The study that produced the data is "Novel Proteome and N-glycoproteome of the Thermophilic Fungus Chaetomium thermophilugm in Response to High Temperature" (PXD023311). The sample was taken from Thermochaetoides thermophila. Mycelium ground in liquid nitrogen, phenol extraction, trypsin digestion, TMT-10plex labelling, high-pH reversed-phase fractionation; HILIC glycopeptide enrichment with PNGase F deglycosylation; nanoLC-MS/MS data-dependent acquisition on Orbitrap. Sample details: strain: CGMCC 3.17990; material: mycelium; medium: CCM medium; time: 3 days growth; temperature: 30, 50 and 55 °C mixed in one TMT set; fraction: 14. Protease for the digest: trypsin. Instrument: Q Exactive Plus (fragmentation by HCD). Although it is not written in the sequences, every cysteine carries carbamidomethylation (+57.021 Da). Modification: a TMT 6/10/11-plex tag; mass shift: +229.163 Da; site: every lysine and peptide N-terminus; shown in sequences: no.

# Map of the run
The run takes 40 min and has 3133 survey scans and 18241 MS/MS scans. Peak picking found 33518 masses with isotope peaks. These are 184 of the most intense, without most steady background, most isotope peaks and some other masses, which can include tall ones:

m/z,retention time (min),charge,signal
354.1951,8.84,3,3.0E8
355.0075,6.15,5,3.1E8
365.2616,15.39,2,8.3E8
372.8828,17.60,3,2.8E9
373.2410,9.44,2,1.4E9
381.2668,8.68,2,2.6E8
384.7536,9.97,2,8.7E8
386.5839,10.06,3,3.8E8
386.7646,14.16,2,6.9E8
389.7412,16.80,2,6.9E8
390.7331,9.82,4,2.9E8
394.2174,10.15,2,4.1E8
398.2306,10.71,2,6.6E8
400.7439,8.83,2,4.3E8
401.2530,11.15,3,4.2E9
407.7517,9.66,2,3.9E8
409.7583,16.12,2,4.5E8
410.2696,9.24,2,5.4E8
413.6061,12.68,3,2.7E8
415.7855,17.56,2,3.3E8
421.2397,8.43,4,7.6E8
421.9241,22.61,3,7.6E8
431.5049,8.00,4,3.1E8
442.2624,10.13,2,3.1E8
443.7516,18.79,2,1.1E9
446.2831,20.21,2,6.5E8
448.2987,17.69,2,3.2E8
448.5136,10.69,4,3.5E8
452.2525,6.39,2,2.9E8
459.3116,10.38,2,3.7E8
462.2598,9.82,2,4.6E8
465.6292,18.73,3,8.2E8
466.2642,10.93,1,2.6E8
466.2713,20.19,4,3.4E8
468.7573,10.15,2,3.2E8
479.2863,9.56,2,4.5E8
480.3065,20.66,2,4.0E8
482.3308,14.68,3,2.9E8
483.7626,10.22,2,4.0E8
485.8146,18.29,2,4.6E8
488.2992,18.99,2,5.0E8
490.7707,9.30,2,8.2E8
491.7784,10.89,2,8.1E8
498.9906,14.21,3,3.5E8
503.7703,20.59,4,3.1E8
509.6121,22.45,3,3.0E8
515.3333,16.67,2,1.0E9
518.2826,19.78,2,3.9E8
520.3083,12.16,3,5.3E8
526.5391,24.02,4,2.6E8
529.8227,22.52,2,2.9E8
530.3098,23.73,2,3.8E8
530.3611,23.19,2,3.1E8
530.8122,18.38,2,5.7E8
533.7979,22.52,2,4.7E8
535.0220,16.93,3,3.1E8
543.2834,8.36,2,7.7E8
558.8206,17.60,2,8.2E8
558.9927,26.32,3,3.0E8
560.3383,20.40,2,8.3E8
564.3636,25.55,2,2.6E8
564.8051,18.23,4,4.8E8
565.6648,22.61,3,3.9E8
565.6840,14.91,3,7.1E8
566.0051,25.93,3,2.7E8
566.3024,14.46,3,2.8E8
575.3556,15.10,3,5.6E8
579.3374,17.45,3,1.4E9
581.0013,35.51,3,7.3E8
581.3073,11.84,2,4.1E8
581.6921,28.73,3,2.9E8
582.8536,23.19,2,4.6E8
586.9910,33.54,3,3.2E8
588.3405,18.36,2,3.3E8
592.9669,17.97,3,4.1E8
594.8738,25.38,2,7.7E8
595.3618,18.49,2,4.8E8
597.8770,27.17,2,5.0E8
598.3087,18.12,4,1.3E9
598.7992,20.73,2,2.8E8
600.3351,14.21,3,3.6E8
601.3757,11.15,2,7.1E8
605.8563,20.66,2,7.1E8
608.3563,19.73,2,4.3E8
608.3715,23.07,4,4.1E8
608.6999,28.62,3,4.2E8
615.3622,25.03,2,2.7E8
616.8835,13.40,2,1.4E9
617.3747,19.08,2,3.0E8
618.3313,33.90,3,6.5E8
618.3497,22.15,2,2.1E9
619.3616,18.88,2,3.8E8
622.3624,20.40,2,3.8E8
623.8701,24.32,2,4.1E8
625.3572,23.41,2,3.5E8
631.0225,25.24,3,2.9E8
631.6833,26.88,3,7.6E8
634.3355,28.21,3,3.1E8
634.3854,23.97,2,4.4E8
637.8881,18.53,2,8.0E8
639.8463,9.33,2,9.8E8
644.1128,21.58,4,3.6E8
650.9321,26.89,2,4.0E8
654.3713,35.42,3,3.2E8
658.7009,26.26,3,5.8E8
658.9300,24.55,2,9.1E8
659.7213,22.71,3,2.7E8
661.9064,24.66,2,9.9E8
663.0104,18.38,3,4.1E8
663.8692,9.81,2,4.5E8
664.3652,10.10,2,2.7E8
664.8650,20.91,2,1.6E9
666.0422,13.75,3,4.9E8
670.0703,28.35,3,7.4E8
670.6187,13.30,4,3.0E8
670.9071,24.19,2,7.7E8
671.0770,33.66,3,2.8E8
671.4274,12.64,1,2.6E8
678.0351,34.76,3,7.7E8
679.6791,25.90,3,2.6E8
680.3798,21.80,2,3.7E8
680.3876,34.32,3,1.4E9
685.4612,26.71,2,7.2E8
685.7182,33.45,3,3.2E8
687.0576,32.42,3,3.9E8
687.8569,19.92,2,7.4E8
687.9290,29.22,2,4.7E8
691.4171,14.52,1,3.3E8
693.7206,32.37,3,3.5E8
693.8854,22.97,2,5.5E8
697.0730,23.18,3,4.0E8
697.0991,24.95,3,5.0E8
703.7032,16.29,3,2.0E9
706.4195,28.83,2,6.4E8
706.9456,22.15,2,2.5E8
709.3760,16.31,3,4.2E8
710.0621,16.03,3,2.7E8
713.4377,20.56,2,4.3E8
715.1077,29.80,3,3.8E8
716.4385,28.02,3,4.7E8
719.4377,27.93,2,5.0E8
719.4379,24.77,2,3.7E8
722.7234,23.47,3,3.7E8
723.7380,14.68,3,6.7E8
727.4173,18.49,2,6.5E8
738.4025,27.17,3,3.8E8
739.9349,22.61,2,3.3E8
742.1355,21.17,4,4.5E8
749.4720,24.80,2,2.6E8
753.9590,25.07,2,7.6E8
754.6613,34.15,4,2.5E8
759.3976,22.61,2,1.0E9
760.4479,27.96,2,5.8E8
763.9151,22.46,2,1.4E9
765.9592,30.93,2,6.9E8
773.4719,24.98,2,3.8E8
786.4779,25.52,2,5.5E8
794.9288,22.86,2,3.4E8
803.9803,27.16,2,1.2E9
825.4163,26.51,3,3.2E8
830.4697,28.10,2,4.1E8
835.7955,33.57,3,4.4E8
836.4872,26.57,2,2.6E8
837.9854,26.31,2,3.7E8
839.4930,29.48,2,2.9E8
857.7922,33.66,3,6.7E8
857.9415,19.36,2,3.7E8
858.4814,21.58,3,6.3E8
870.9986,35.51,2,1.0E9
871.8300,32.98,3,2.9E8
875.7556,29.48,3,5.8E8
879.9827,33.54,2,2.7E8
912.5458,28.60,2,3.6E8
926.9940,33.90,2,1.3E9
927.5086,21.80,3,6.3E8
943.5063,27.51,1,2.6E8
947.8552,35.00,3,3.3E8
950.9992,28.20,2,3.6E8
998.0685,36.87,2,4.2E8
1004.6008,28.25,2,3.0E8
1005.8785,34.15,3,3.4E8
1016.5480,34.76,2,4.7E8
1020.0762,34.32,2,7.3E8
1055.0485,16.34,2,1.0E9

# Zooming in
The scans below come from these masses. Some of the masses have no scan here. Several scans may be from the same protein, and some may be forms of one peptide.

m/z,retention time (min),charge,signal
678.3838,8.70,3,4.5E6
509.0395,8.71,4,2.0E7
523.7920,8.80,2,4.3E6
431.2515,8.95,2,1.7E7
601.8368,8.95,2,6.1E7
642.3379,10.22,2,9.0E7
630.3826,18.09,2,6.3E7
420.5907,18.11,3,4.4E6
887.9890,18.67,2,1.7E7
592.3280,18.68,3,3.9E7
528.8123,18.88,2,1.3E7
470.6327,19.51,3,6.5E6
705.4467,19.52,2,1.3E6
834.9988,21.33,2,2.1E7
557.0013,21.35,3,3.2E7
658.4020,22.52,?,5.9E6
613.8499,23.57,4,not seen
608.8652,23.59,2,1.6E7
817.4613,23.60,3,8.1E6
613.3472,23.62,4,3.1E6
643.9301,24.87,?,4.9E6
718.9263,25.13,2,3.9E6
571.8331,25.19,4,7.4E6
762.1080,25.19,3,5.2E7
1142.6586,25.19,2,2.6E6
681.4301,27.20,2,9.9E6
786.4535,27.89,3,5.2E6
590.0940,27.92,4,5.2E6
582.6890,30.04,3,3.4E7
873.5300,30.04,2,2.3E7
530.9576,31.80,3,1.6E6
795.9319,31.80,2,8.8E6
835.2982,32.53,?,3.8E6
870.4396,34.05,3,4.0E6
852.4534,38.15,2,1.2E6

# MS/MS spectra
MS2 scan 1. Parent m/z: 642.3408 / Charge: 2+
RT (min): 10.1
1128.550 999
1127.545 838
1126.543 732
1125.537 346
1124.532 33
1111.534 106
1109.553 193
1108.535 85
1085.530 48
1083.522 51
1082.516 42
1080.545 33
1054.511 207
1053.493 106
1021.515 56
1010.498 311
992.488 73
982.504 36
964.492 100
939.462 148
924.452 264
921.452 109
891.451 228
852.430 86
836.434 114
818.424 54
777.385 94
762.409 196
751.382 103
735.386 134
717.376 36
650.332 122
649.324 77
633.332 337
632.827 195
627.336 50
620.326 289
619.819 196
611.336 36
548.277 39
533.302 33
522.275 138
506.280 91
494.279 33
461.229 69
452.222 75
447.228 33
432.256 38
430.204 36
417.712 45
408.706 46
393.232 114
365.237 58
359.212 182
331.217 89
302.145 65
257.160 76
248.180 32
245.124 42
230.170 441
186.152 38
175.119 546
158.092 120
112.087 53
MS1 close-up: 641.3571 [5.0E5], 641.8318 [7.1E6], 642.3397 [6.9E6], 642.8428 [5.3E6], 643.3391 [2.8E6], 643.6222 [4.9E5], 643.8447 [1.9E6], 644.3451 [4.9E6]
Suggested sequence: YEQTTSAVR (prob. 99%)
Protein: Mitochondrial import receptor subunit tom22 (CTHT_0026640, G0S6L5, Chaetomium thermophilum)
Peak labels:
m/z 112.087: immonium R-NH3
m/z 158.092: y1-NH3
m/z 175.119: y1
m/z 230.170: whole tag
m/z 257.160: y2-NH3
m/z 365.237: a1
m/z 393.232: b1
m/z 432.256: y4
m/z 494.279: a2
m/z 522.275: b2
m/z 533.302: y5
m/z 633.332: prec-H2O++
m/z 650.332: b3
m/z 751.382: b4
m/z 762.409: y7
m/z 852.430: b5
m/z 891.451: y8
m/z 921.452: b6-H2O
m/z 939.462: b6
m/z 982.504: a7
m/z 992.488: b7-H2O
m/z 1010.498: b7

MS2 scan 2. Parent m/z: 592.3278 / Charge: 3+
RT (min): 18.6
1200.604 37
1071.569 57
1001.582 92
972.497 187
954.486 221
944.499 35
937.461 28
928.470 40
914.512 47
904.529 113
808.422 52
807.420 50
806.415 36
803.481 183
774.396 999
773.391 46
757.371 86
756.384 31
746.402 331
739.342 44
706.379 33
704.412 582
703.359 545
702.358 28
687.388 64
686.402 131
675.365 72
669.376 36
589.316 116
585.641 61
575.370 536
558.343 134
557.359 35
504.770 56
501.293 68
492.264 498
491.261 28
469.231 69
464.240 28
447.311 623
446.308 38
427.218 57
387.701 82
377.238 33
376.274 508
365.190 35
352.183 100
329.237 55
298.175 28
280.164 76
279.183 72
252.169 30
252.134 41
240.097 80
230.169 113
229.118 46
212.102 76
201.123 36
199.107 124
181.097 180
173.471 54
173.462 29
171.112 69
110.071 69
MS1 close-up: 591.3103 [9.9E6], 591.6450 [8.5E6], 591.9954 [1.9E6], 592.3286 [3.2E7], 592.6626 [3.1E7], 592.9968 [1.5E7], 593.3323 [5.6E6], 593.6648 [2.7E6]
Suggested sequence: FDPNAPTVEQAK (prob. 99%)
Protein: CAP-Gly domain-containing protein (CTHT_0008380, G0S014, Chaetomium thermophilum)
Peak labels:
m/z 171.112: PT-CO internal
m/z 181.097: PT-H2O internal
m/z 199.107: PT internal
m/z 201.123: TV internal
m/z 212.102: PN internal
m/z 229.118: VE internal
m/z 230.169: whole tag
m/z 280.164: PTV-H2O internal
m/z 298.175: PTV internal
m/z 376.274: y1
m/z 377.238: b1
m/z 427.218: PTVE internal
m/z 447.311: y2
m/z 492.264: b2
m/z 501.293: y7++
m/z 557.359: y3-H2O
m/z 558.343: y3-NH3
m/z 575.370: y3
m/z 589.316: b3
m/z 675.365: a4
m/z 686.402: y4-H2O
m/z 687.388: y4-NH3
m/z 703.359: b4
m/z 704.412: y4
m/z 746.402: a5
m/z 756.384: b5-H2O
m/z 757.371: b5-NH3
m/z 774.396: b5
m/z 803.481: y5
m/z 904.529: y6
m/z 944.499: a7
m/z 954.486: b7-H2O
m/z 972.497: b7
m/z 1001.582: y7
m/z 1071.569: b8
m/z 1200.604: b9

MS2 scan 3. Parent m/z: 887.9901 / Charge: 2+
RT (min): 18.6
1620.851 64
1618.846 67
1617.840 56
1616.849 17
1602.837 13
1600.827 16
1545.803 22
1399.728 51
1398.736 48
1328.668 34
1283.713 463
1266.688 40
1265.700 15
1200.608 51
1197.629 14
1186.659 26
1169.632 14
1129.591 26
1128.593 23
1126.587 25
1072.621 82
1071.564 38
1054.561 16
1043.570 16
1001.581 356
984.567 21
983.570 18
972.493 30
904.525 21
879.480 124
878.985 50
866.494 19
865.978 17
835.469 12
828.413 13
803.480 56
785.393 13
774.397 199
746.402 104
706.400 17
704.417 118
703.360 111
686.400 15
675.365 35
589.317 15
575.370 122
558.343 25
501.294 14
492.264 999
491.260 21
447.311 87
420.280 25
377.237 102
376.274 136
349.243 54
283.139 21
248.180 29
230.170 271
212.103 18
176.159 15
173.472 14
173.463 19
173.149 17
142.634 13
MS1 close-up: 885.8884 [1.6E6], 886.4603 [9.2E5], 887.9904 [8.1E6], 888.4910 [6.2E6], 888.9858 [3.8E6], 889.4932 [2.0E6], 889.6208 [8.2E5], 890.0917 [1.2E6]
Same neutral mass as scan 2, in a different charge state and at about the same time. Shared peaks include that scan's y1, y2, y3, y4, y5, y6, y7 and y7++.
Suggested sequence: FDPNAPTVEQAK (prob. 99%)
Protein: CAP-Gly domain-containing protein (CTHT_0008380, G0S014, Chaetomium thermophilum)
Peak labels:
m/z 212.103: PN internal
m/z 230.170: whole tag
m/z 283.139: PNA internal
m/z 349.243: a1
m/z 376.274: y1
m/z 377.237: b1
m/z 447.311: y2
m/z 492.264: b2
m/z 501.294: y7++
m/z 558.343: y3-NH3
m/z 575.370: y3
m/z 589.317: b3
m/z 675.365: a4
m/z 686.400: y4-H2O
m/z 703.360: b4
m/z 704.417: y4
m/z 746.402: a5
m/z 774.397: b5
m/z 803.480: y5
m/z 878.985: prec-H2O++
m/z 879.480: prec-NH3++
m/z 904.525: y6
m/z 972.493: b7
m/z 983.570: y7-H2O
m/z 984.567: y7-H2O isotope
m/z 1001.581: y7
m/z 1043.570: a8
m/z 1071.564: b8
m/z 1072.621: y8
m/z 1169.632: y9-NH3
m/z 1186.659: y9
m/z 1200.608: b9
m/z 1265.700: y10-H2O
m/z 1266.688: y10-NH3
m/z 1283.713: y10
m/z 1328.668: b10
m/z 1398.736: y11
m/z 1399.728: y11 isotope

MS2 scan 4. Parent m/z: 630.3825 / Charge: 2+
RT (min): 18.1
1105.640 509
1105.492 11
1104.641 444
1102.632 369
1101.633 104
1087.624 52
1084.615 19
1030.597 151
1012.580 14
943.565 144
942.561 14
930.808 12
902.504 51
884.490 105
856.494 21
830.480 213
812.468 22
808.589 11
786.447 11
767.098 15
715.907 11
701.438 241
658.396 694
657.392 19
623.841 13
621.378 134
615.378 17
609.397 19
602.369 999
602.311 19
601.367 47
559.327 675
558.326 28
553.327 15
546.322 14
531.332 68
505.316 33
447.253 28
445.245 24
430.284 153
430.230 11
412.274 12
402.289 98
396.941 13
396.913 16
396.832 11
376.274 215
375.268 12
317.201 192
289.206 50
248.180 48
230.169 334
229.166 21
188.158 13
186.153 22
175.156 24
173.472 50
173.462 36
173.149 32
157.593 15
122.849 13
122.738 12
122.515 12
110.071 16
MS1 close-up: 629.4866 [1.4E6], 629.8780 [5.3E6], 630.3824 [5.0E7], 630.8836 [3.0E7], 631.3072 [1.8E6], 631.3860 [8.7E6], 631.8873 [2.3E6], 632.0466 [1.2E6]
Suggested sequence: SIEVPEK (prob. 99%)
Protein: Putative SCP160 protein (CTHT_0044100, G0S906, Chaetomium thermophilum)
Peak labels:
m/z 230.169: whole tag
m/z 289.206: a1
m/z 317.201: b1
m/z 376.274: y1
m/z 402.289: a2
m/z 412.274: b2-H2O
m/z 430.284: b2
m/z 505.316: y2
m/z 531.332: a3
m/z 559.327: b3
m/z 602.369: y3
m/z 621.378: prec-H2O++
m/z 658.396: b4
m/z 701.438: y4
m/z 812.468: y5-H2O
m/z 830.480: y5
m/z 856.494: a6
m/z 884.490: b6
m/z 943.565: y6

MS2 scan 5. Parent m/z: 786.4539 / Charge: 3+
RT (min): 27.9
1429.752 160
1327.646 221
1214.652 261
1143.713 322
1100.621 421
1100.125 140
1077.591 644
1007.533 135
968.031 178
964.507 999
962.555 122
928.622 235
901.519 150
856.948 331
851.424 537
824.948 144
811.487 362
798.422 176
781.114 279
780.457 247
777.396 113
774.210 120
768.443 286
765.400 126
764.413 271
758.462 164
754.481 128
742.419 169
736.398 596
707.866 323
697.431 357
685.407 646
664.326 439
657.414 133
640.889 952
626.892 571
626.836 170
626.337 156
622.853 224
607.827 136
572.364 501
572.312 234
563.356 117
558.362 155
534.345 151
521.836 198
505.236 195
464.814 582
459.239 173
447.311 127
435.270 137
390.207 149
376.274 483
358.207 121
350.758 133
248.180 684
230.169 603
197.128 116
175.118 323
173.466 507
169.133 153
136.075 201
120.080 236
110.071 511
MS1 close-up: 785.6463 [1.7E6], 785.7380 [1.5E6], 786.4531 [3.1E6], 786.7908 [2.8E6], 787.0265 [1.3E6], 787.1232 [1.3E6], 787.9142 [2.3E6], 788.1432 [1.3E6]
Suggested sequence: KIIDNTHLLDATEIFR (prob. 99%)
Protein: ER-derived vesicles protein ERV14 (CTHT_0017820, G0S2N0, Chaetomium thermophilum)
Peak labels:
m/z 110.071: immonium H
m/z 120.080: immonium F
m/z 175.118: y1
m/z 230.169: whole tag
m/z 350.758: b2++
m/z 435.270: y3
m/z 464.814: b4++
m/z 521.836: b5++
m/z 563.356: b6-H2O++
m/z 572.364: b6++
m/z 607.827: y10++
m/z 640.889: b7++
m/z 697.431: b8++
m/z 736.398: y6
m/z 780.457: prec-H2O+++
m/z 811.487: b10++
m/z 851.424: y7
m/z 928.622: b4
m/z 964.507: y8
m/z 1077.591: y9
m/z 1143.713: b6
m/z 1214.652: y10
m/z 1429.752: y12

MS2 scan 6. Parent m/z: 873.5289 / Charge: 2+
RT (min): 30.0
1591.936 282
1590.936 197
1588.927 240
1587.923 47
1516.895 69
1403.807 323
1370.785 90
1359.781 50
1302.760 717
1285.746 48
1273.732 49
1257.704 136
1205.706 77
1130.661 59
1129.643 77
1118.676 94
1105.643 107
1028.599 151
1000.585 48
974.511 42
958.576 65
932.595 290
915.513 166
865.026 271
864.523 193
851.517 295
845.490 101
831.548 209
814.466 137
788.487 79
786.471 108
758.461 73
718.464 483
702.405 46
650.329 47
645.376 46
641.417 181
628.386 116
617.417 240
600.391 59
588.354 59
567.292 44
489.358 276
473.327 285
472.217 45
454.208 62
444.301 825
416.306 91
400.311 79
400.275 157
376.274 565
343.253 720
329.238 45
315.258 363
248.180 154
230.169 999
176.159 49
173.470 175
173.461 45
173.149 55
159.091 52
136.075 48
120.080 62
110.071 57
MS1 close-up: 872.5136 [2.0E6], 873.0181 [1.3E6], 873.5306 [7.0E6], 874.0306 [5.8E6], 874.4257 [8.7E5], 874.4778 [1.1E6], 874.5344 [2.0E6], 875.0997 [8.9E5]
Suggested sequence: ITPSWTITQLK (prob. 99%)
Protein: CAP-Gly domain-containing protein (CTHT_0008380, G0S014, Chaetomium thermophilum)
Peak labels:
m/z 159.091: immonium W
m/z 230.169: whole tag
m/z 315.258: a1
m/z 343.253: b1
m/z 376.274: y1
m/z 416.306: a2
m/z 444.301: b2
m/z 472.217: TPSW internal
m/z 489.358: y2
m/z 600.391: y3-NH3
m/z 617.417: y3
m/z 628.386: b4
m/z 702.405: y10++
m/z 718.464: y4
m/z 786.471: a5
m/z 814.466: b5
m/z 831.548: y5
m/z 864.523: prec-H2O++
m/z 865.026: prec-H2O++ isotope
m/z 915.513: b6
m/z 932.595: y6
m/z 1028.599: b7
m/z 1118.676: y7
m/z 1129.643: b8
m/z 1205.706: y8
m/z 1257.704: b9
m/z 1302.760: y9
m/z 1370.785: b10
m/z 1403.807: y10

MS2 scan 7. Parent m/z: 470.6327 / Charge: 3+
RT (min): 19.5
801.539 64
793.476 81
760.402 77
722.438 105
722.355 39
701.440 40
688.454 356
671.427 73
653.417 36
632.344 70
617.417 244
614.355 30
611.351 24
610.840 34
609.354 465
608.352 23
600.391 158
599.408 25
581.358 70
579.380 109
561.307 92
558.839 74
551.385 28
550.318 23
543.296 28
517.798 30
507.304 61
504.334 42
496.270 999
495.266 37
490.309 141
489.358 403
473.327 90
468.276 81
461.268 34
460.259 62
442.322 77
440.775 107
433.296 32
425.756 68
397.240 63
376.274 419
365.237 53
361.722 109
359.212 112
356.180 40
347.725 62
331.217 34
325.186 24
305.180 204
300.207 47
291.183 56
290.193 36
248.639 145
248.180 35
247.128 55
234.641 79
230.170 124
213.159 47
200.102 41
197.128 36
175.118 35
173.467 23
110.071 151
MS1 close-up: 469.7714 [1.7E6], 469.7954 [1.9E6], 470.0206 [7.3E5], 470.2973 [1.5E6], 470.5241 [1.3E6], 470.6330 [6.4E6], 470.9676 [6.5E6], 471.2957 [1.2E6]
Suggested sequence: EHLLAQLK (prob. 99%)
Protein: Putative rho1 guanine nucleotide exchange factor (CTHT_0013450, G0S1F9, Chaetomium thermophilum)
Peak labels:
m/z 110.071: immonium H
m/z 200.102: AQ internal
m/z 230.170: whole tag
m/z 248.639: b2++
m/z 305.180: b3++
m/z 331.217: a1
m/z 359.212: b1
m/z 361.722: b4++
m/z 376.274: y1
m/z 397.240: b5++
m/z 461.268: b6++
m/z 468.276: a2
m/z 489.358: y2
m/z 496.270: b2
m/z 581.358: a3
m/z 599.408: y3-H2O
m/z 600.391: y3-NH3
m/z 609.354: b3
m/z 617.417: y3
m/z 671.427: y4-NH3
m/z 688.454: y4
m/z 722.438: b4
m/z 793.476: b5
m/z 801.539: y5

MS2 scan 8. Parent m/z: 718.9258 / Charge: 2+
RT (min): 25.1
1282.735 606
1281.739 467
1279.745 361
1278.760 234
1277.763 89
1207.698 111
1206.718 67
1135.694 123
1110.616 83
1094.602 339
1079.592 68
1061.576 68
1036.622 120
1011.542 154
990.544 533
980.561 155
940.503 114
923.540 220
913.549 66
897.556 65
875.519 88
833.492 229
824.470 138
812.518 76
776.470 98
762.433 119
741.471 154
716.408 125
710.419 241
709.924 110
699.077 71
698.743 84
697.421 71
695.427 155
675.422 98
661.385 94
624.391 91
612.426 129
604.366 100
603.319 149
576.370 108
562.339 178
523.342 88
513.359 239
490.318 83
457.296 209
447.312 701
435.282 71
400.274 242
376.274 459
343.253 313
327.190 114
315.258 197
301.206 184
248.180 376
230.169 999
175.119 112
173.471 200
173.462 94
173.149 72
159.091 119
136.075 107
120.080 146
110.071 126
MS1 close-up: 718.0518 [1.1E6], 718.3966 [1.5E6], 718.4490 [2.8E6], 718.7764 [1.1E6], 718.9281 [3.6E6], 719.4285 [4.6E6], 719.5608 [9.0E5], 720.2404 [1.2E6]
Suggested sequence: INFGTIDAK (prob. 99%)
Protein: Protein disulfide-isomerase (CTHT_0067360, G0SGS2, Chaetomium thermophilum)
Peak labels:
m/z 120.080: immonium F
m/z 230.169: whole tag
m/z 315.258: a1
m/z 343.253: b1
m/z 376.274: y1
m/z 447.312: y2
m/z 457.296: b2
m/z 562.339: y3
m/z 576.370: a3
m/z 604.366: b3
m/z 661.385: b4
m/z 675.422: y4
m/z 709.924: prec-H2O++
m/z 710.419: prec-NH3++
m/z 762.433: b5
m/z 776.470: y5
m/z 833.492: y6
m/z 875.519: b6
m/z 980.561: y7
m/z 990.544: b7
m/z 1061.576: b8
m/z 1094.602: y8

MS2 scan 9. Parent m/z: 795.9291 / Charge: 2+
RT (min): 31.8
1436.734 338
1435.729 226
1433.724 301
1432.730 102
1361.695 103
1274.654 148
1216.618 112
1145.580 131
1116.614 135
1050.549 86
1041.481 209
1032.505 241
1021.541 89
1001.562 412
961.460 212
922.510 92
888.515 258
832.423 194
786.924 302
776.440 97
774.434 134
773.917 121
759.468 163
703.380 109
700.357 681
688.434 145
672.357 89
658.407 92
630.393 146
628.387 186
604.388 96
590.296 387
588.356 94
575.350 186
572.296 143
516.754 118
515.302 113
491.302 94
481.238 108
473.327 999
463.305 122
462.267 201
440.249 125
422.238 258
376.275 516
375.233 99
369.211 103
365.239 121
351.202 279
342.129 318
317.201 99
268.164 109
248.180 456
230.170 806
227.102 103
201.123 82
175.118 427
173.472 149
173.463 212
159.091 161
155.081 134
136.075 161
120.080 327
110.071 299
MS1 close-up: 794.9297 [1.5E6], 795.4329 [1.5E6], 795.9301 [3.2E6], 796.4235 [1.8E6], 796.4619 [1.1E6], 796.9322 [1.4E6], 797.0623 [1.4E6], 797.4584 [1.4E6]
Suggested sequence: SGTDIEEALASLR (prob. 99%)
Protein: Nicotinamide-nucleotide adenylyltransferase (CTHT_0044330, G0S929, Chaetomium thermophilum)
Peak labels:
m/z 175.118: y1
m/z 230.170: whole tag
m/z 317.201: b1
m/z 375.233: y3
m/z 590.296: b4
m/z 630.393: y6
m/z 703.380: b5
m/z 786.924: prec-H2O++
m/z 832.423: b6
m/z 961.460: b7
m/z 1001.562: y9
m/z 1032.505: b8
m/z 1145.580: b9
m/z 1216.618: b10
m/z 1274.654: y12

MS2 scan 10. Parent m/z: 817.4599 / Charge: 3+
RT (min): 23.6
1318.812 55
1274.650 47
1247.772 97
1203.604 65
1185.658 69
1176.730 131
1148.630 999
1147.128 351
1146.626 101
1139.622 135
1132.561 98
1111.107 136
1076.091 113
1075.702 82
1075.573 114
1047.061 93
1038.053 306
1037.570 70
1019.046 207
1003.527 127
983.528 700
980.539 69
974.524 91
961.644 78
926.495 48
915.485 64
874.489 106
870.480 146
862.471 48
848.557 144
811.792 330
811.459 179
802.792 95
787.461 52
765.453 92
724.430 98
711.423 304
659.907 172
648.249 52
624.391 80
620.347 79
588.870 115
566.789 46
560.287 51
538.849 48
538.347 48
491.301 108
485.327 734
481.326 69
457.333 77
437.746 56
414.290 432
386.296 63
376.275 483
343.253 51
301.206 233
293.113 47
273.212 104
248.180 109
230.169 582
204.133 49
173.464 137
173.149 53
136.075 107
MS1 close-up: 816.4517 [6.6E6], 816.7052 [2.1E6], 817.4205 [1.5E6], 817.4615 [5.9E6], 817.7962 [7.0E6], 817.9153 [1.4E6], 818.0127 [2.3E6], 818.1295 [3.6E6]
Suggested sequence: ALAPEYEEAATNLKDK (prob. 99%)
Protein: Protein disulfide-isomerase (CTHT_0067360, G0SGS2, Chaetomium thermophilum)
Peak labels:
m/z 136.075: immonium Y
m/z 230.169: whole tag
m/z 273.212: a1
m/z 293.113: EY internal
m/z 301.206: b1
m/z 376.275: y1
m/z 386.296: a2
m/z 414.290: b2
m/z 457.333: a3
m/z 481.326: y4++
m/z 485.327: b3
m/z 491.301: y2
m/z 538.347: y5++
m/z 538.849: y5++ isotope
m/z 588.870: y6++
m/z 624.391: y7++
m/z 648.249: PEYEE internal
m/z 659.907: y8++
m/z 711.423: b5
m/z 724.430: y9++
m/z 811.459: prec-H2O+++
m/z 811.792: prec-NH3+++
m/z 848.557: y3
m/z 870.480: y11++
m/z 874.489: b6
m/z 926.495: y12-NH3++
m/z 961.644: y4
m/z 974.524: y13-H2O++
m/z 980.539: b14++
m/z 983.528: y13++
m/z 1003.527: b7
m/z 1019.046: y14++
m/z 1038.053: b15++
m/z 1132.561: b8
m/z 1176.730: y6
m/z 1203.604: b9
m/z 1247.772: y7
m/z 1274.650: b10
m/z 1318.812: y8

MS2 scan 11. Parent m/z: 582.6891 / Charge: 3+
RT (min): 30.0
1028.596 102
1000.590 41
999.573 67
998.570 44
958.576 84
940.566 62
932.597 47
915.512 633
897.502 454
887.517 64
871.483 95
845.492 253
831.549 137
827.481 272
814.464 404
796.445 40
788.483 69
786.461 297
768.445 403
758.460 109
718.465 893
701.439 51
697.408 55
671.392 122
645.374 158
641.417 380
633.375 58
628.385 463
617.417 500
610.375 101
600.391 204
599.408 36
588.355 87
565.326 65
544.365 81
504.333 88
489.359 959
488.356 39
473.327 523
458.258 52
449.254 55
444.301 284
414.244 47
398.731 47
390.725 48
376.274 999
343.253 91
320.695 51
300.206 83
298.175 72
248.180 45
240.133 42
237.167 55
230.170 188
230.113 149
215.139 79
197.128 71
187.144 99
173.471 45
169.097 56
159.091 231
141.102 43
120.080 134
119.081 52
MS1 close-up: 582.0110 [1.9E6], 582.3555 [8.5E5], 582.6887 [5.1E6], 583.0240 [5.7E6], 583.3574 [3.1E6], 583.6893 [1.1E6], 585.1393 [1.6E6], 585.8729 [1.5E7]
The same neutral mass as scan 6, in a different charge state and at about the same time. The peaks in common include that scan's b6, b7, y1, y2, y3, y4, y5 and y6.
Suggested sequence: ITPSWTITQLK (prob. 99%)
Protein: CAP-Gly domain-containing protein (CTHT_0008380, G0S014, Chaetomium thermophilum)
Peak labels:
m/z 159.091: immonium W
m/z 187.144: TI-CO internal
m/z 197.128: TI-H2O internal
m/z 215.139: TI internal
m/z 230.113: TQ internal
m/z 230.170: whole tag
m/z 343.253: b1
m/z 376.274: y1
m/z 444.301: b2
m/z 489.359: y2
m/z 599.408: y3-H2O
m/z 600.391: y3-NH3
m/z 610.375: b4-H2O
m/z 617.417: y3
m/z 628.385: b4
m/z 701.439: y4-NH3
m/z 718.465: y4
m/z 814.464: b5
m/z 831.549: y5
m/z 887.517: a6
m/z 897.502: b6-H2O
m/z 915.512: b6
m/z 932.597: y6
m/z 1028.596: b7

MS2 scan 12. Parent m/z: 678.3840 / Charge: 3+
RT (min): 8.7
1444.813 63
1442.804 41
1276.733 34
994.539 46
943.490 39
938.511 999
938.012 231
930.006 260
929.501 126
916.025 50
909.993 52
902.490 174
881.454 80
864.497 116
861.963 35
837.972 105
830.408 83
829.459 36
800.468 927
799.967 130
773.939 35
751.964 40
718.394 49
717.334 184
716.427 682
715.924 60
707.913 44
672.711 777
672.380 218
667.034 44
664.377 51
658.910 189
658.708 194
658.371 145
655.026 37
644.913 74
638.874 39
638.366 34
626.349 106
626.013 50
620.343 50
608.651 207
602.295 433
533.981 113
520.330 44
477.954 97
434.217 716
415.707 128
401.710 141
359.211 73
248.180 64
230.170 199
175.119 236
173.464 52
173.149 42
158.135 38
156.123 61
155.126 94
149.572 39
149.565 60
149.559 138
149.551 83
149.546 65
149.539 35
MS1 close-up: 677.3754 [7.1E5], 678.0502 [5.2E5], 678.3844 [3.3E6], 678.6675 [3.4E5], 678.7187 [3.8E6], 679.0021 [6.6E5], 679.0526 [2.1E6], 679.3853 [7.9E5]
Suggested sequence: EQDKKPADQMR (prob. 99%)
Protein: Putative SCP160 protein (CTHT_0044100, G0S906, Chaetomium thermophilum)
Peak labels:
m/z 175.119: y1
m/z 230.170: whole tag
m/z 359.211: b1
m/z 434.217: y3
m/z 477.954: y8+++
m/z 602.295: b3
m/z 658.910: b5++
m/z 672.380: prec-H2O+++
m/z 672.711: prec-NH3+++
m/z 707.913: y8-NH3++
m/z 716.427: y8++
m/z 717.334: y6
m/z 773.939: y9++
m/z 800.468: b8++
m/z 829.459: y10-NH3++
m/z 837.972: y10++
m/z 864.497: b9++

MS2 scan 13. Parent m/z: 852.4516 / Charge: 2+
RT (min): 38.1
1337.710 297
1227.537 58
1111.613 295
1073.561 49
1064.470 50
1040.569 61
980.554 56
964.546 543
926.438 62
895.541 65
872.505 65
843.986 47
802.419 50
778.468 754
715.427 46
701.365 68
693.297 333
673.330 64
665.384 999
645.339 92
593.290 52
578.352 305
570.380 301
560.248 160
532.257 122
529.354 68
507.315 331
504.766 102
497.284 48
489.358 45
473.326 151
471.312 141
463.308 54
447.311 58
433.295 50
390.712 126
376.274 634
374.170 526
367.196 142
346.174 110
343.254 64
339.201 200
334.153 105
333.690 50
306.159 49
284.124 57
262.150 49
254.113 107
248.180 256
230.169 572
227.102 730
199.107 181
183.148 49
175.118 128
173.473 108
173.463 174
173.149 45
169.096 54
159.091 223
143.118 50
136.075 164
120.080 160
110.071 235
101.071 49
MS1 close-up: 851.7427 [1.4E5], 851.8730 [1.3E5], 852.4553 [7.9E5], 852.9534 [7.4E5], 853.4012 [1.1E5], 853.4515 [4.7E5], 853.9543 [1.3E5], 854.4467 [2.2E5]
Suggested sequence: unknown

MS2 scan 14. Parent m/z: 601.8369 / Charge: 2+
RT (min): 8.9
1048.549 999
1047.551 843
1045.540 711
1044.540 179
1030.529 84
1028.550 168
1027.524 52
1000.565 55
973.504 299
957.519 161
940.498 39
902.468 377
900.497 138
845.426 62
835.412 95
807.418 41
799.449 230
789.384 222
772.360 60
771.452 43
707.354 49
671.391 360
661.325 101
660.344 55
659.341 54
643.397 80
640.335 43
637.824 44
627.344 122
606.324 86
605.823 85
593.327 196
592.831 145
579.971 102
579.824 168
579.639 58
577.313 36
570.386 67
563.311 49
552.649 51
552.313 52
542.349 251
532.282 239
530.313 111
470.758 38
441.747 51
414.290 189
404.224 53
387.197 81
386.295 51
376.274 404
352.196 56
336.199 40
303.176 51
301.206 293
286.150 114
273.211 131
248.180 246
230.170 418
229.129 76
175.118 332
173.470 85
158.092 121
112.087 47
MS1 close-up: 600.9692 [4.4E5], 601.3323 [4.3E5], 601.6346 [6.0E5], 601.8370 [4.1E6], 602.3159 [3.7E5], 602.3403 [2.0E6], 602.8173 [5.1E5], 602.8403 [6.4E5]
Suggested sequence: ALQEQTGAR (prob. 99%)
Protein: Putative SCP160 protein (CTHT_0044100, G0S906, Chaetomium thermophilum)
Peak labels:
m/z 112.087: immonium R-NH3
m/z 158.092: y1-NH3
m/z 175.118: y1
m/z 229.129: y2-NH3
m/z 230.170: whole tag
m/z 273.211: a1
m/z 286.150: y3-NH3
m/z 301.206: b1
m/z 303.176: y3
m/z 386.295: a2
m/z 387.197: y4-NH3
m/z 404.224: y4
m/z 414.290: b2
m/z 532.282: y5
m/z 542.349: b3
m/z 592.831: prec-H2O++
m/z 593.327: prec-NH3++
m/z 643.397: a4
m/z 661.325: y6
m/z 671.391: b4
m/z 771.452: a5
m/z 772.360: y7-NH3
m/z 789.384: y7
m/z 799.449: b5
m/z 900.497: b6
m/z 902.468: y8
m/z 940.498: b7-NH3
m/z 957.519: b7
m/z 1000.565: a8
m/z 1028.550: b8

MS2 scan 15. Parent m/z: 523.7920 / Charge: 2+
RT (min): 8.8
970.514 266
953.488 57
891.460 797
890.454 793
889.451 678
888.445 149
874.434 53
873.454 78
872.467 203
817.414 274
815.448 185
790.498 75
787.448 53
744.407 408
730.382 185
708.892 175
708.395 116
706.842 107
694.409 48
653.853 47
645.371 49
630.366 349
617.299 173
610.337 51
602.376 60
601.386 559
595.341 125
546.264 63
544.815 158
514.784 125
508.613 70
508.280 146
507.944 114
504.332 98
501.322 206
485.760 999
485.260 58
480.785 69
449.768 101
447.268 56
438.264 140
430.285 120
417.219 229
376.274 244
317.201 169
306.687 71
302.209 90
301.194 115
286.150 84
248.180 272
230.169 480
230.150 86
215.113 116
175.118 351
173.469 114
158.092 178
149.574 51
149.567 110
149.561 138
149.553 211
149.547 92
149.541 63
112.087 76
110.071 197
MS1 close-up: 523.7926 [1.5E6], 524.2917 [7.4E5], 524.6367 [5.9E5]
Suggested sequence: SIAENAGR (prob. 99%)
Protein: Amino-acid acetyltransferase, mitochondrial (CTHT_0032970, G0S5H4, Chaetomium thermophilum)
Peak labels:
m/z 112.087: immonium R-NH3
m/z 158.092: y1-NH3
m/z 175.118: y1
m/z 215.113: y2-NH3
m/z 230.169: whole tag
m/z 286.150: y3-NH3
m/z 317.201: b1
m/z 417.219: y4
m/z 430.285: b2
m/z 501.322: b3
m/z 514.784: prec-H2O++
m/z 546.264: y5
m/z 617.299: y6
m/z 630.366: b4
m/z 730.382: y7
m/z 744.407: b5
m/z 787.448: a6
m/z 815.448: b6
m/z 872.467: b7

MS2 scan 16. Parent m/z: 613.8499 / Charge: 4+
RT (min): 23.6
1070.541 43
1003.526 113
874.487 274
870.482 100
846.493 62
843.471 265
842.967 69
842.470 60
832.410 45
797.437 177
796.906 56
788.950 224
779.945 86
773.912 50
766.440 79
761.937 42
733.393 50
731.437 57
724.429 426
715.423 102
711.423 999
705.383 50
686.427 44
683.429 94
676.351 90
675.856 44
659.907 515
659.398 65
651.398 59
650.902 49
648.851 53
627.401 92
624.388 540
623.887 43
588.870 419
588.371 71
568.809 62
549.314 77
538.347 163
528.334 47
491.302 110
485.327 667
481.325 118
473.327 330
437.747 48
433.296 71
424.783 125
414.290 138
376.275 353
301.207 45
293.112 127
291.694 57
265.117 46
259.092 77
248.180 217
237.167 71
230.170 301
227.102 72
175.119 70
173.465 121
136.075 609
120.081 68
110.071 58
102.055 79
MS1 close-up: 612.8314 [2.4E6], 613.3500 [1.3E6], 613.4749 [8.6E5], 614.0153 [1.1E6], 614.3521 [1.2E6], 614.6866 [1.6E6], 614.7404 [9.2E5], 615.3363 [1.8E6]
Suggested sequence: ALAPEYEEAATNLKDK with an M+2 precursor (prob. 99%)
Protein: Protein disulfide-isomerase (CTHT_0067360, G0SGS2, Chaetomium thermophilum)
Peak labels:
m/z 102.055: immonium E
m/z 136.075: immonium Y
m/z 227.102: PE internal
m/z 230.170: whole tag
m/z 259.092: EE internal
m/z 265.117: EY-CO internal
m/z 293.112: EY internal
m/z 301.207: b1
m/z 376.275: y1
m/z 414.290: b2
m/z 424.783: y3++
m/z 481.325: y4++
m/z 485.327: b3
m/z 491.302: y2
m/z 538.347: y5++
m/z 588.870: y6++
m/z 624.388: y7++
m/z 650.902: y8-H2O++
m/z 651.398: y8-NH3++
m/z 659.907: y8++
m/z 683.429: a5
m/z 711.423: b5
m/z 715.423: y9-H2O++
m/z 724.429: y9++
m/z 779.945: y10-H2O++
m/z 788.950: y10++
m/z 846.493: a6
m/z 870.482: y11++
m/z 874.487: b6
m/z 1003.526: b7

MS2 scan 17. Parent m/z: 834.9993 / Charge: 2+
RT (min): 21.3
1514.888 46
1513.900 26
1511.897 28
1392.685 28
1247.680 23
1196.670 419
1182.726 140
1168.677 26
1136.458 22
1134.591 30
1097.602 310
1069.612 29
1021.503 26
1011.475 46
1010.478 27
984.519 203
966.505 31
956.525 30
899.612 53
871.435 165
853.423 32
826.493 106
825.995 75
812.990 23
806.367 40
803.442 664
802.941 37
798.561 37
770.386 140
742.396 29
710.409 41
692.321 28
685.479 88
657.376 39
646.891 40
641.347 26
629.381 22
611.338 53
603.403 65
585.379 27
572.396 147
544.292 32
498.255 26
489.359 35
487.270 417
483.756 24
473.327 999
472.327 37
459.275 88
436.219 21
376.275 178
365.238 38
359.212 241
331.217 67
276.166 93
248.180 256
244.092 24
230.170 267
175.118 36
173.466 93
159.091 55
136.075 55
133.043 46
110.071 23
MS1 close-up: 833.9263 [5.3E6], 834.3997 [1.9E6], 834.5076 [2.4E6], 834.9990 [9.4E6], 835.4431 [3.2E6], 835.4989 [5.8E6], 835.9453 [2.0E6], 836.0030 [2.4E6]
Suggested sequence: EQPGETILVPK (prob. 99%)
Protein: Putative SCP160 protein (CTHT_0044100, G0S906, Chaetomium thermophilum)
Peak labels:
m/z 230.170: whole tag
m/z 331.217: a1
m/z 359.212: b1
m/z 376.275: y1
m/z 459.275: a2
m/z 473.327: y2
m/z 487.270: b2
m/z 498.255: PGETI internal
m/z 572.396: y3
m/z 611.338: PGETIL internal
m/z 641.347: b4
m/z 646.891: y10-H2O++
m/z 685.479: y4
m/z 742.396: a5
m/z 770.386: b5
m/z 798.561: y5
m/z 825.995: prec-H2O++
m/z 826.493: prec-NH3++
m/z 853.423: b6-H2O
m/z 871.435: b6
m/z 899.612: y6
m/z 956.525: a7
m/z 966.505: b7-H2O
m/z 984.519: b7
m/z 1069.612: a8
m/z 1097.602: b8
m/z 1168.677: a9
m/z 1182.726: y9
m/z 1196.670: b9

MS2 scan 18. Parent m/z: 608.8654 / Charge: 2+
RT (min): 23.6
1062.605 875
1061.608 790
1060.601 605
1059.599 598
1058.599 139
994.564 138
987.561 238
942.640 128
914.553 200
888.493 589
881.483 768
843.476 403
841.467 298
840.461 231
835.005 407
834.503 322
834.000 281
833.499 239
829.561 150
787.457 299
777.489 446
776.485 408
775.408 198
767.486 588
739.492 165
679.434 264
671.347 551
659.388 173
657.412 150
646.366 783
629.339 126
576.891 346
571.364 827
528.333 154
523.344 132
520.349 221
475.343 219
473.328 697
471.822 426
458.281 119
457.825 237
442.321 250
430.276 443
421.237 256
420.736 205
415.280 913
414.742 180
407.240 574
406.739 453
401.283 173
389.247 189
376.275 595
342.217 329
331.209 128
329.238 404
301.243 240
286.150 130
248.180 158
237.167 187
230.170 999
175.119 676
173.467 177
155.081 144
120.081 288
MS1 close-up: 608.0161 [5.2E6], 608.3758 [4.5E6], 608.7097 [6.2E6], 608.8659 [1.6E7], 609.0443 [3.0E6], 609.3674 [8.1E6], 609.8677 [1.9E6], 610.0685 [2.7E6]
Suggested sequence: VLEPVFQR (prob. 90%)
Protein: Putative rho1 guanine nucleotide exchange factor (CTHT_0013450, G0S1F9, Chaetomium thermophilum)
Peak labels:
m/z 120.081: immonium F
m/z 175.119: y1
m/z 230.170: whole tag
m/z 286.150: y2-NH3
m/z 301.243: a1
m/z 329.238: b1
m/z 442.321: b2
m/z 571.364: b3
m/z 629.339: y5-NH3
m/z 646.366: y5
m/z 739.492: a5
m/z 767.486: b5
m/z 775.408: y6
m/z 888.493: y7
m/z 914.553: b6

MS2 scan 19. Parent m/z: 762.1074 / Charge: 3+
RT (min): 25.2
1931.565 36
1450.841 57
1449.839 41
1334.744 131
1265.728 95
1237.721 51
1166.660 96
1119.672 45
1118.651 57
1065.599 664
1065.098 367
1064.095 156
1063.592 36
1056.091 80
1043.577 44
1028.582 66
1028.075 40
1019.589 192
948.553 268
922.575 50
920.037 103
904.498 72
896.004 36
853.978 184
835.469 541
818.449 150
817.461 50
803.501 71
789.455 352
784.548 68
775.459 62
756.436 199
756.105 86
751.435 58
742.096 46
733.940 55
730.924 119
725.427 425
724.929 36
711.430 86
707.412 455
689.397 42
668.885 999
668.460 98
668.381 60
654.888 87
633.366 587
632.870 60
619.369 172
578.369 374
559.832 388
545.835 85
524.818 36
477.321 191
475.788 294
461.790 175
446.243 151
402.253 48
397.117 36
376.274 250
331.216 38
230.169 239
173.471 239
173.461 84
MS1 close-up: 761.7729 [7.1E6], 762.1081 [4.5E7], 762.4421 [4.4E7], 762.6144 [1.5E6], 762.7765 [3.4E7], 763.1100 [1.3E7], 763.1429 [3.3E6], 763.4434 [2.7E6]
Suggested sequence: TDKFPAFAIQETTK (prob. 99%)
Protein: Protein disulfide-isomerase (CTHT_0067360, G0SGS2, Chaetomium thermophilum)
Peak labels:
m/z 230.169: whole tag
m/z 331.216: b1
m/z 376.274: y1
m/z 402.253: b3++
m/z 446.243: b2
m/z 475.788: b4++
m/z 477.321: y2
m/z 559.832: b6++
m/z 578.369: y3
m/z 633.366: b7++
m/z 668.885: b8++
m/z 689.397: y4-H2O
m/z 707.412: y4
m/z 725.427: b9++
m/z 756.105: prec-H2O+++
m/z 756.436: prec-NH3+++
m/z 789.455: b10++
m/z 803.501: b3
m/z 817.461: y5-H2O
m/z 818.449: y5-NH3
m/z 835.469: y5
m/z 853.978: b11++
m/z 904.498: b12++
m/z 920.037: y12++
m/z 948.553: y6
m/z 1019.589: y7
m/z 1118.651: b6
m/z 1166.660: y8
m/z 1265.728: b7
m/z 1334.744: y10
m/z 1449.839: b9
m/z 1450.841: b9 isotope

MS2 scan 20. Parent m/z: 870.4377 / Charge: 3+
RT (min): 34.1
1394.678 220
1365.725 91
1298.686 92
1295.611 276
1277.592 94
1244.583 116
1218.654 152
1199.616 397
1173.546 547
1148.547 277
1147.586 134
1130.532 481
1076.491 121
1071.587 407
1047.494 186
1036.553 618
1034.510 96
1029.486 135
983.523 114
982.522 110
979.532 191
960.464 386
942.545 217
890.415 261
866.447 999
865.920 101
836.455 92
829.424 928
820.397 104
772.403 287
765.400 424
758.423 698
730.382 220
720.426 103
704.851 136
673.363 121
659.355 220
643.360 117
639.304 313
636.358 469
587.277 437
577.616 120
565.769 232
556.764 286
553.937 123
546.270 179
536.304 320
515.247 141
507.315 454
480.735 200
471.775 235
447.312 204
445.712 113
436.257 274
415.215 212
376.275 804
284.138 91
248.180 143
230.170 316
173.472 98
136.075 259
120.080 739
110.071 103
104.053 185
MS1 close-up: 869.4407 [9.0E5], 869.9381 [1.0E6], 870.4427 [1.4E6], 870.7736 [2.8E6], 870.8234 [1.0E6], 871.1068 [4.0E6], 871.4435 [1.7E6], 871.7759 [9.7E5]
Suggested sequence: SNDLVLAEFFAPWCGHCK (prob. 99%)
Protein: Protein disulfide-isomerase (CTHT_0067360, G0SGS2, Chaetomium thermophilum)
Peak labels:
m/z 110.071: immonium H
m/z 120.080: immonium F
m/z 230.170: whole tag
m/z 376.275: y1
m/z 445.712: y5++
m/z 536.304: y2
m/z 546.270: b3
m/z 587.277: y7++
m/z 659.355: b4
m/z 673.363: y3
m/z 730.382: y4
m/z 758.423: b5
m/z 890.415: y5
m/z 942.545: b7
m/z 1071.587: b8
m/z 1076.491: y6
m/z 1173.546: y7
m/z 1218.654: b9
m/z 1244.583: y8
m/z 1365.725: b10

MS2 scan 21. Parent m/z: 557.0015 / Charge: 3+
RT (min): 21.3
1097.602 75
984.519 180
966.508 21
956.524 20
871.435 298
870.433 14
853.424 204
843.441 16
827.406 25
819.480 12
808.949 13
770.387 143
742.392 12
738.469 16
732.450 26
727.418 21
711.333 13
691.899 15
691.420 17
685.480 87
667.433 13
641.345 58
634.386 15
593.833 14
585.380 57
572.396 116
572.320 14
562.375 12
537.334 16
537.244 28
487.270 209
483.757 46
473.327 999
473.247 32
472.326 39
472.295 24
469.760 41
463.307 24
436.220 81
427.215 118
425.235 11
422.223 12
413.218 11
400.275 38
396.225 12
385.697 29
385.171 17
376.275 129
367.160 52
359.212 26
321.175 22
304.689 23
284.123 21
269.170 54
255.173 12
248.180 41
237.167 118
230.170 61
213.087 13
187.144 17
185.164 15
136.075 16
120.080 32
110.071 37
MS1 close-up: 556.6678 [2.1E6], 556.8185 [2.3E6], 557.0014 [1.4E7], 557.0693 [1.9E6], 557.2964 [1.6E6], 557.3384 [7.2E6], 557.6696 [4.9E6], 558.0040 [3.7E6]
The same neutral mass as scan 17, at another charge and at about the same time. Recurring here: that scan's b5, b6, b7, b8, y1, y2, y3 and y4.
Suggested sequence: EQPGETILVPK (prob. 99%)
Protein: Putative SCP160 protein (CTHT_0044100, G0S906, Chaetomium thermophilum)
Peak labels:
m/z 230.170: whole tag
m/z 237.167: y2++
m/z 284.123: PGE internal
m/z 359.212: b1
m/z 376.275: y1
m/z 385.171: PGET internal
m/z 473.327: y2
m/z 487.270: b2
m/z 572.396: y3
m/z 641.345: b4
m/z 685.480: y4
m/z 742.392: a5
m/z 770.387: b5
m/z 843.441: a6
m/z 853.424: b6-H2O
m/z 871.435: b6
m/z 956.524: a7
m/z 966.508: b7-H2O
m/z 984.519: b7
m/z 1097.602: b8

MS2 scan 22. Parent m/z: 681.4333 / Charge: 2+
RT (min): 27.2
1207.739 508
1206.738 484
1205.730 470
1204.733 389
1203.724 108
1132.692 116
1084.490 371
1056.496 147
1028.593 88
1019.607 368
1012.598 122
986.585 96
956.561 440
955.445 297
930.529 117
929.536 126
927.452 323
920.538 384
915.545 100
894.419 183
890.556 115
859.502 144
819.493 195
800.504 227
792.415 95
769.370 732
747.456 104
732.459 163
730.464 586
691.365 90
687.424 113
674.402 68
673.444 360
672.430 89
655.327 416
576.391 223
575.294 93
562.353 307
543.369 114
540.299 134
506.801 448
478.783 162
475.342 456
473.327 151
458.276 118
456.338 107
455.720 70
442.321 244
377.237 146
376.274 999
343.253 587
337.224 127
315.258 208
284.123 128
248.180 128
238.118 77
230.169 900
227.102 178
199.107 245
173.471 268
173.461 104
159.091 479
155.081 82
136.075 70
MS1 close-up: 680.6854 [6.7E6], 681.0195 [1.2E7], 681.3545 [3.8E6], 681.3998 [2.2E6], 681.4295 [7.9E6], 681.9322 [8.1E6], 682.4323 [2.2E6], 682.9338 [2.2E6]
Suggested sequence: LVTSGIWK (prob. 90%)
Protein: Amino-acid acetyltransferase, mitochondrial (CTHT_0032970, G0S5H4, Chaetomium thermophilum)
Peak labels:
m/z 159.091: immonium W
m/z 230.169: whole tag
m/z 315.258: a1
m/z 343.253: b1
m/z 376.274: y1
m/z 442.321: b2
m/z 543.369: b3
m/z 562.353: y2
m/z 672.430: prec-H2O++
m/z 687.424: b5
m/z 732.459: y4
m/z 800.504: b6
m/z 819.493: y5
m/z 920.538: y6
m/z 986.585: b7
m/z 1019.607: y7
Another precursor seems to contribute: FYDNWEPEGPTVK/3 at m/z 680.69, with y2 475.342, b2 540.299, y3 576.391, b3 655.327, y4 673.444, y5 730.464, b4 769.370, y6 859.502, b5 955.445, y7 956.561, b6 1084.490

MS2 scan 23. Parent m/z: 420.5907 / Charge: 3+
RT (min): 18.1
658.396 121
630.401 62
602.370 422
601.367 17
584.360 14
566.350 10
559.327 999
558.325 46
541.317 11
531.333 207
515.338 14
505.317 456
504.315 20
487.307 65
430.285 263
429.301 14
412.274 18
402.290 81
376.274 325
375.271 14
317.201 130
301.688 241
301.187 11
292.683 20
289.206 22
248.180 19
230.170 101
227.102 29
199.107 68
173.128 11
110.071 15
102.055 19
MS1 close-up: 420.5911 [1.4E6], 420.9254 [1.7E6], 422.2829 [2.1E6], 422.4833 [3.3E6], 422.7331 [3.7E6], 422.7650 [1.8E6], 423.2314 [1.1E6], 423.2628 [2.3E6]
The same neutral mass as scan 4, in a different charge state and at about the same time. The peaks in common include that scan's b1, b2, b3, b4, y1, y2 and y3.
Suggested sequence: SIEVPEK (prob. 98%)
Protein: Putative SCP160 protein (CTHT_0044100, G0S906, Chaetomium thermophilum)
Peak labels:
m/z 102.055: immonium E
m/z 199.107: PE-CO internal
m/z 227.102: PE internal
m/z 230.170: whole tag
m/z 289.206: a1
m/z 292.683: y3-H2O++
m/z 301.688: y3++
m/z 317.201: b1
m/z 376.274: y1
m/z 402.290: a2
m/z 412.274: b2-H2O
m/z 430.285: b2
m/z 487.307: y2-H2O
m/z 505.317: y2
m/z 531.333: a3
m/z 541.317: b3-H2O
m/z 559.327: b3
m/z 584.360: y3-H2O
m/z 602.370: y3
m/z 630.401: a4
m/z 658.396: b4

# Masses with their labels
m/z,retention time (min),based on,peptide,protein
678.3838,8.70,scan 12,EQDKKPADQMR,Putative SCP160 protein (G0S906)
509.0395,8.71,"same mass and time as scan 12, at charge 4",EQDKKPADQMR,Putative SCP160 protein (G0S906)
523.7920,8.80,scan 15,SIAENAGR,"Amino-acid acetyltransferase, mitochondrial (G0S5H4)"
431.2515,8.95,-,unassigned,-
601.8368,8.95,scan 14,ALQEQTGAR,Putative SCP160 protein (G0S906)
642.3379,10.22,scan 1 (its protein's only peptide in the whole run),YEQTTSAVR,Mitochondrial import receptor subunit tom22 (G0S6L5) (rests on one peptide)
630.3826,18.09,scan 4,SIEVPEK,Putative SCP160 protein (G0S906)
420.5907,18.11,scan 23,SIEVPEK,Putative SCP160 protein (G0S906)
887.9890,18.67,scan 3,FDPNAPTVEQAK,CAP-Gly domain-containing protein (G0S014)
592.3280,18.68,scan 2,FDPNAPTVEQAK,CAP-Gly domain-containing protein (G0S014)
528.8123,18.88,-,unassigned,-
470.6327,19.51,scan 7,EHLLAQLK,Putative rho1 guanine nucleotide exchange factor (G0S1F9)
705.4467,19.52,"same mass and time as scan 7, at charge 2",EHLLAQLK,Putative rho1 guanine nucleotide exchange factor (G0S1F9)
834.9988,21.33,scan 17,EQPGETILVPK,Putative SCP160 protein (G0S906)
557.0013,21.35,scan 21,EQPGETILVPK,Putative SCP160 protein (G0S906)
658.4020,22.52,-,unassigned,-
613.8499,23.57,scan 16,ALAPEYEEAATNLKDK with an M+2 precursor,Protein disulfide-isomerase (G0SGS2)
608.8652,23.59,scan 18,VLEPVFQR,Putative rho1 guanine nucleotide exchange factor (G0S1F9)
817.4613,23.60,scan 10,ALAPEYEEAATNLKDK,Protein disulfide-isomerase (G0SGS2)
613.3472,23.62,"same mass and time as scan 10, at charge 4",ALAPEYEEAATNLKDK,Protein disulfide-isomerase (G0SGS2)
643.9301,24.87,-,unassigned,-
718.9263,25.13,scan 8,INFGTIDAK,Protein disulfide-isomerase (G0SGS2)
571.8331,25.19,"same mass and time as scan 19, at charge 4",TDKFPAFAIQETTK,Protein disulfide-isomerase (G0SGS2)
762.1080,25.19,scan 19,TDKFPAFAIQETTK,Protein disulfide-isomerase (G0SGS2)
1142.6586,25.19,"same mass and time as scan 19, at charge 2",TDKFPAFAIQETTK,Protein disulfide-isomerase (G0SGS2)
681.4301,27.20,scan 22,LVTSGIWK,"Amino-acid acetyltransferase, mitochondrial (G0S5H4)"
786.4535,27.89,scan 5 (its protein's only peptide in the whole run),KIIDNTHLLDATEIFR,ER-derived vesicles protein ERV14 (G0S2N0) (rests on one peptide)
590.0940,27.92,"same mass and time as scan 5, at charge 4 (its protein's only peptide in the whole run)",KIIDNTHLLDATEIFR,ER-derived vesicles protein ERV14 (G0S2N0) (rests on one peptide)
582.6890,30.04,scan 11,ITPSWTITQLK,CAP-Gly domain-containing protein (G0S014)
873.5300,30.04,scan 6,ITPSWTITQLK,CAP-Gly domain-containing protein (G0S014)
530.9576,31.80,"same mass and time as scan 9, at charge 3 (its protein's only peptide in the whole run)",SGTDIEEALASLR,Nicotinamide-nucleotide adenylyltransferase (G0S929) (rests on one peptide)
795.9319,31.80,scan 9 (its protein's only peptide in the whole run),SGTDIEEALASLR,Nicotinamide-nucleotide adenylyltransferase (G0S929) (rests on one peptide)
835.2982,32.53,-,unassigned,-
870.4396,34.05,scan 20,SNDLVLAEFFAPWCGHCK,Protein disulfide-isomerase (G0SGS2)
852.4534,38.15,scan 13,unassigned,-

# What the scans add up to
- Scans 2, 3, 6 and 11: 2 peptides of CAP-Gly domain-containing protein (CTHT_0008380, G0S014, Chaetomium thermophilum). These scans cover residues 19-29 and 127-138 of its 240 residues.
- Scans 4, 12, 14, 17, 21 and 23: 4 peptides of Putative SCP160 protein (CTHT_0044100, G0S906, Chaetomium thermophilum). These scans cover residues 234-242, 631-637, 649-659 and 1082-1092 of its 1279 residues.
- Scans 7 and 18: 2 peptides of Putative rho1 guanine nucleotide exchange factor (CTHT_0013450, G0S1F9, Chaetomium thermophilum). These scans cover residues 1008-1015 and 1509-1516 of its 1742 residues.
- Scans 8, 10, 16, 19 and 20: 4 peptides of Protein disulfide-isomerase (CTHT_0067360, G0SGS2, Chaetomium thermophilum). These scans cover residues 37-70, 277-285 and 298-311 of its 519 residues.
- Scans 15 and 22: 2 peptides of Amino-acid acetyltransferase, mitochondrial (CTHT_0032970, G0S5H4, Chaetomium thermophilum). These scans cover residues 45-52 and 169-176 of its 621 residues.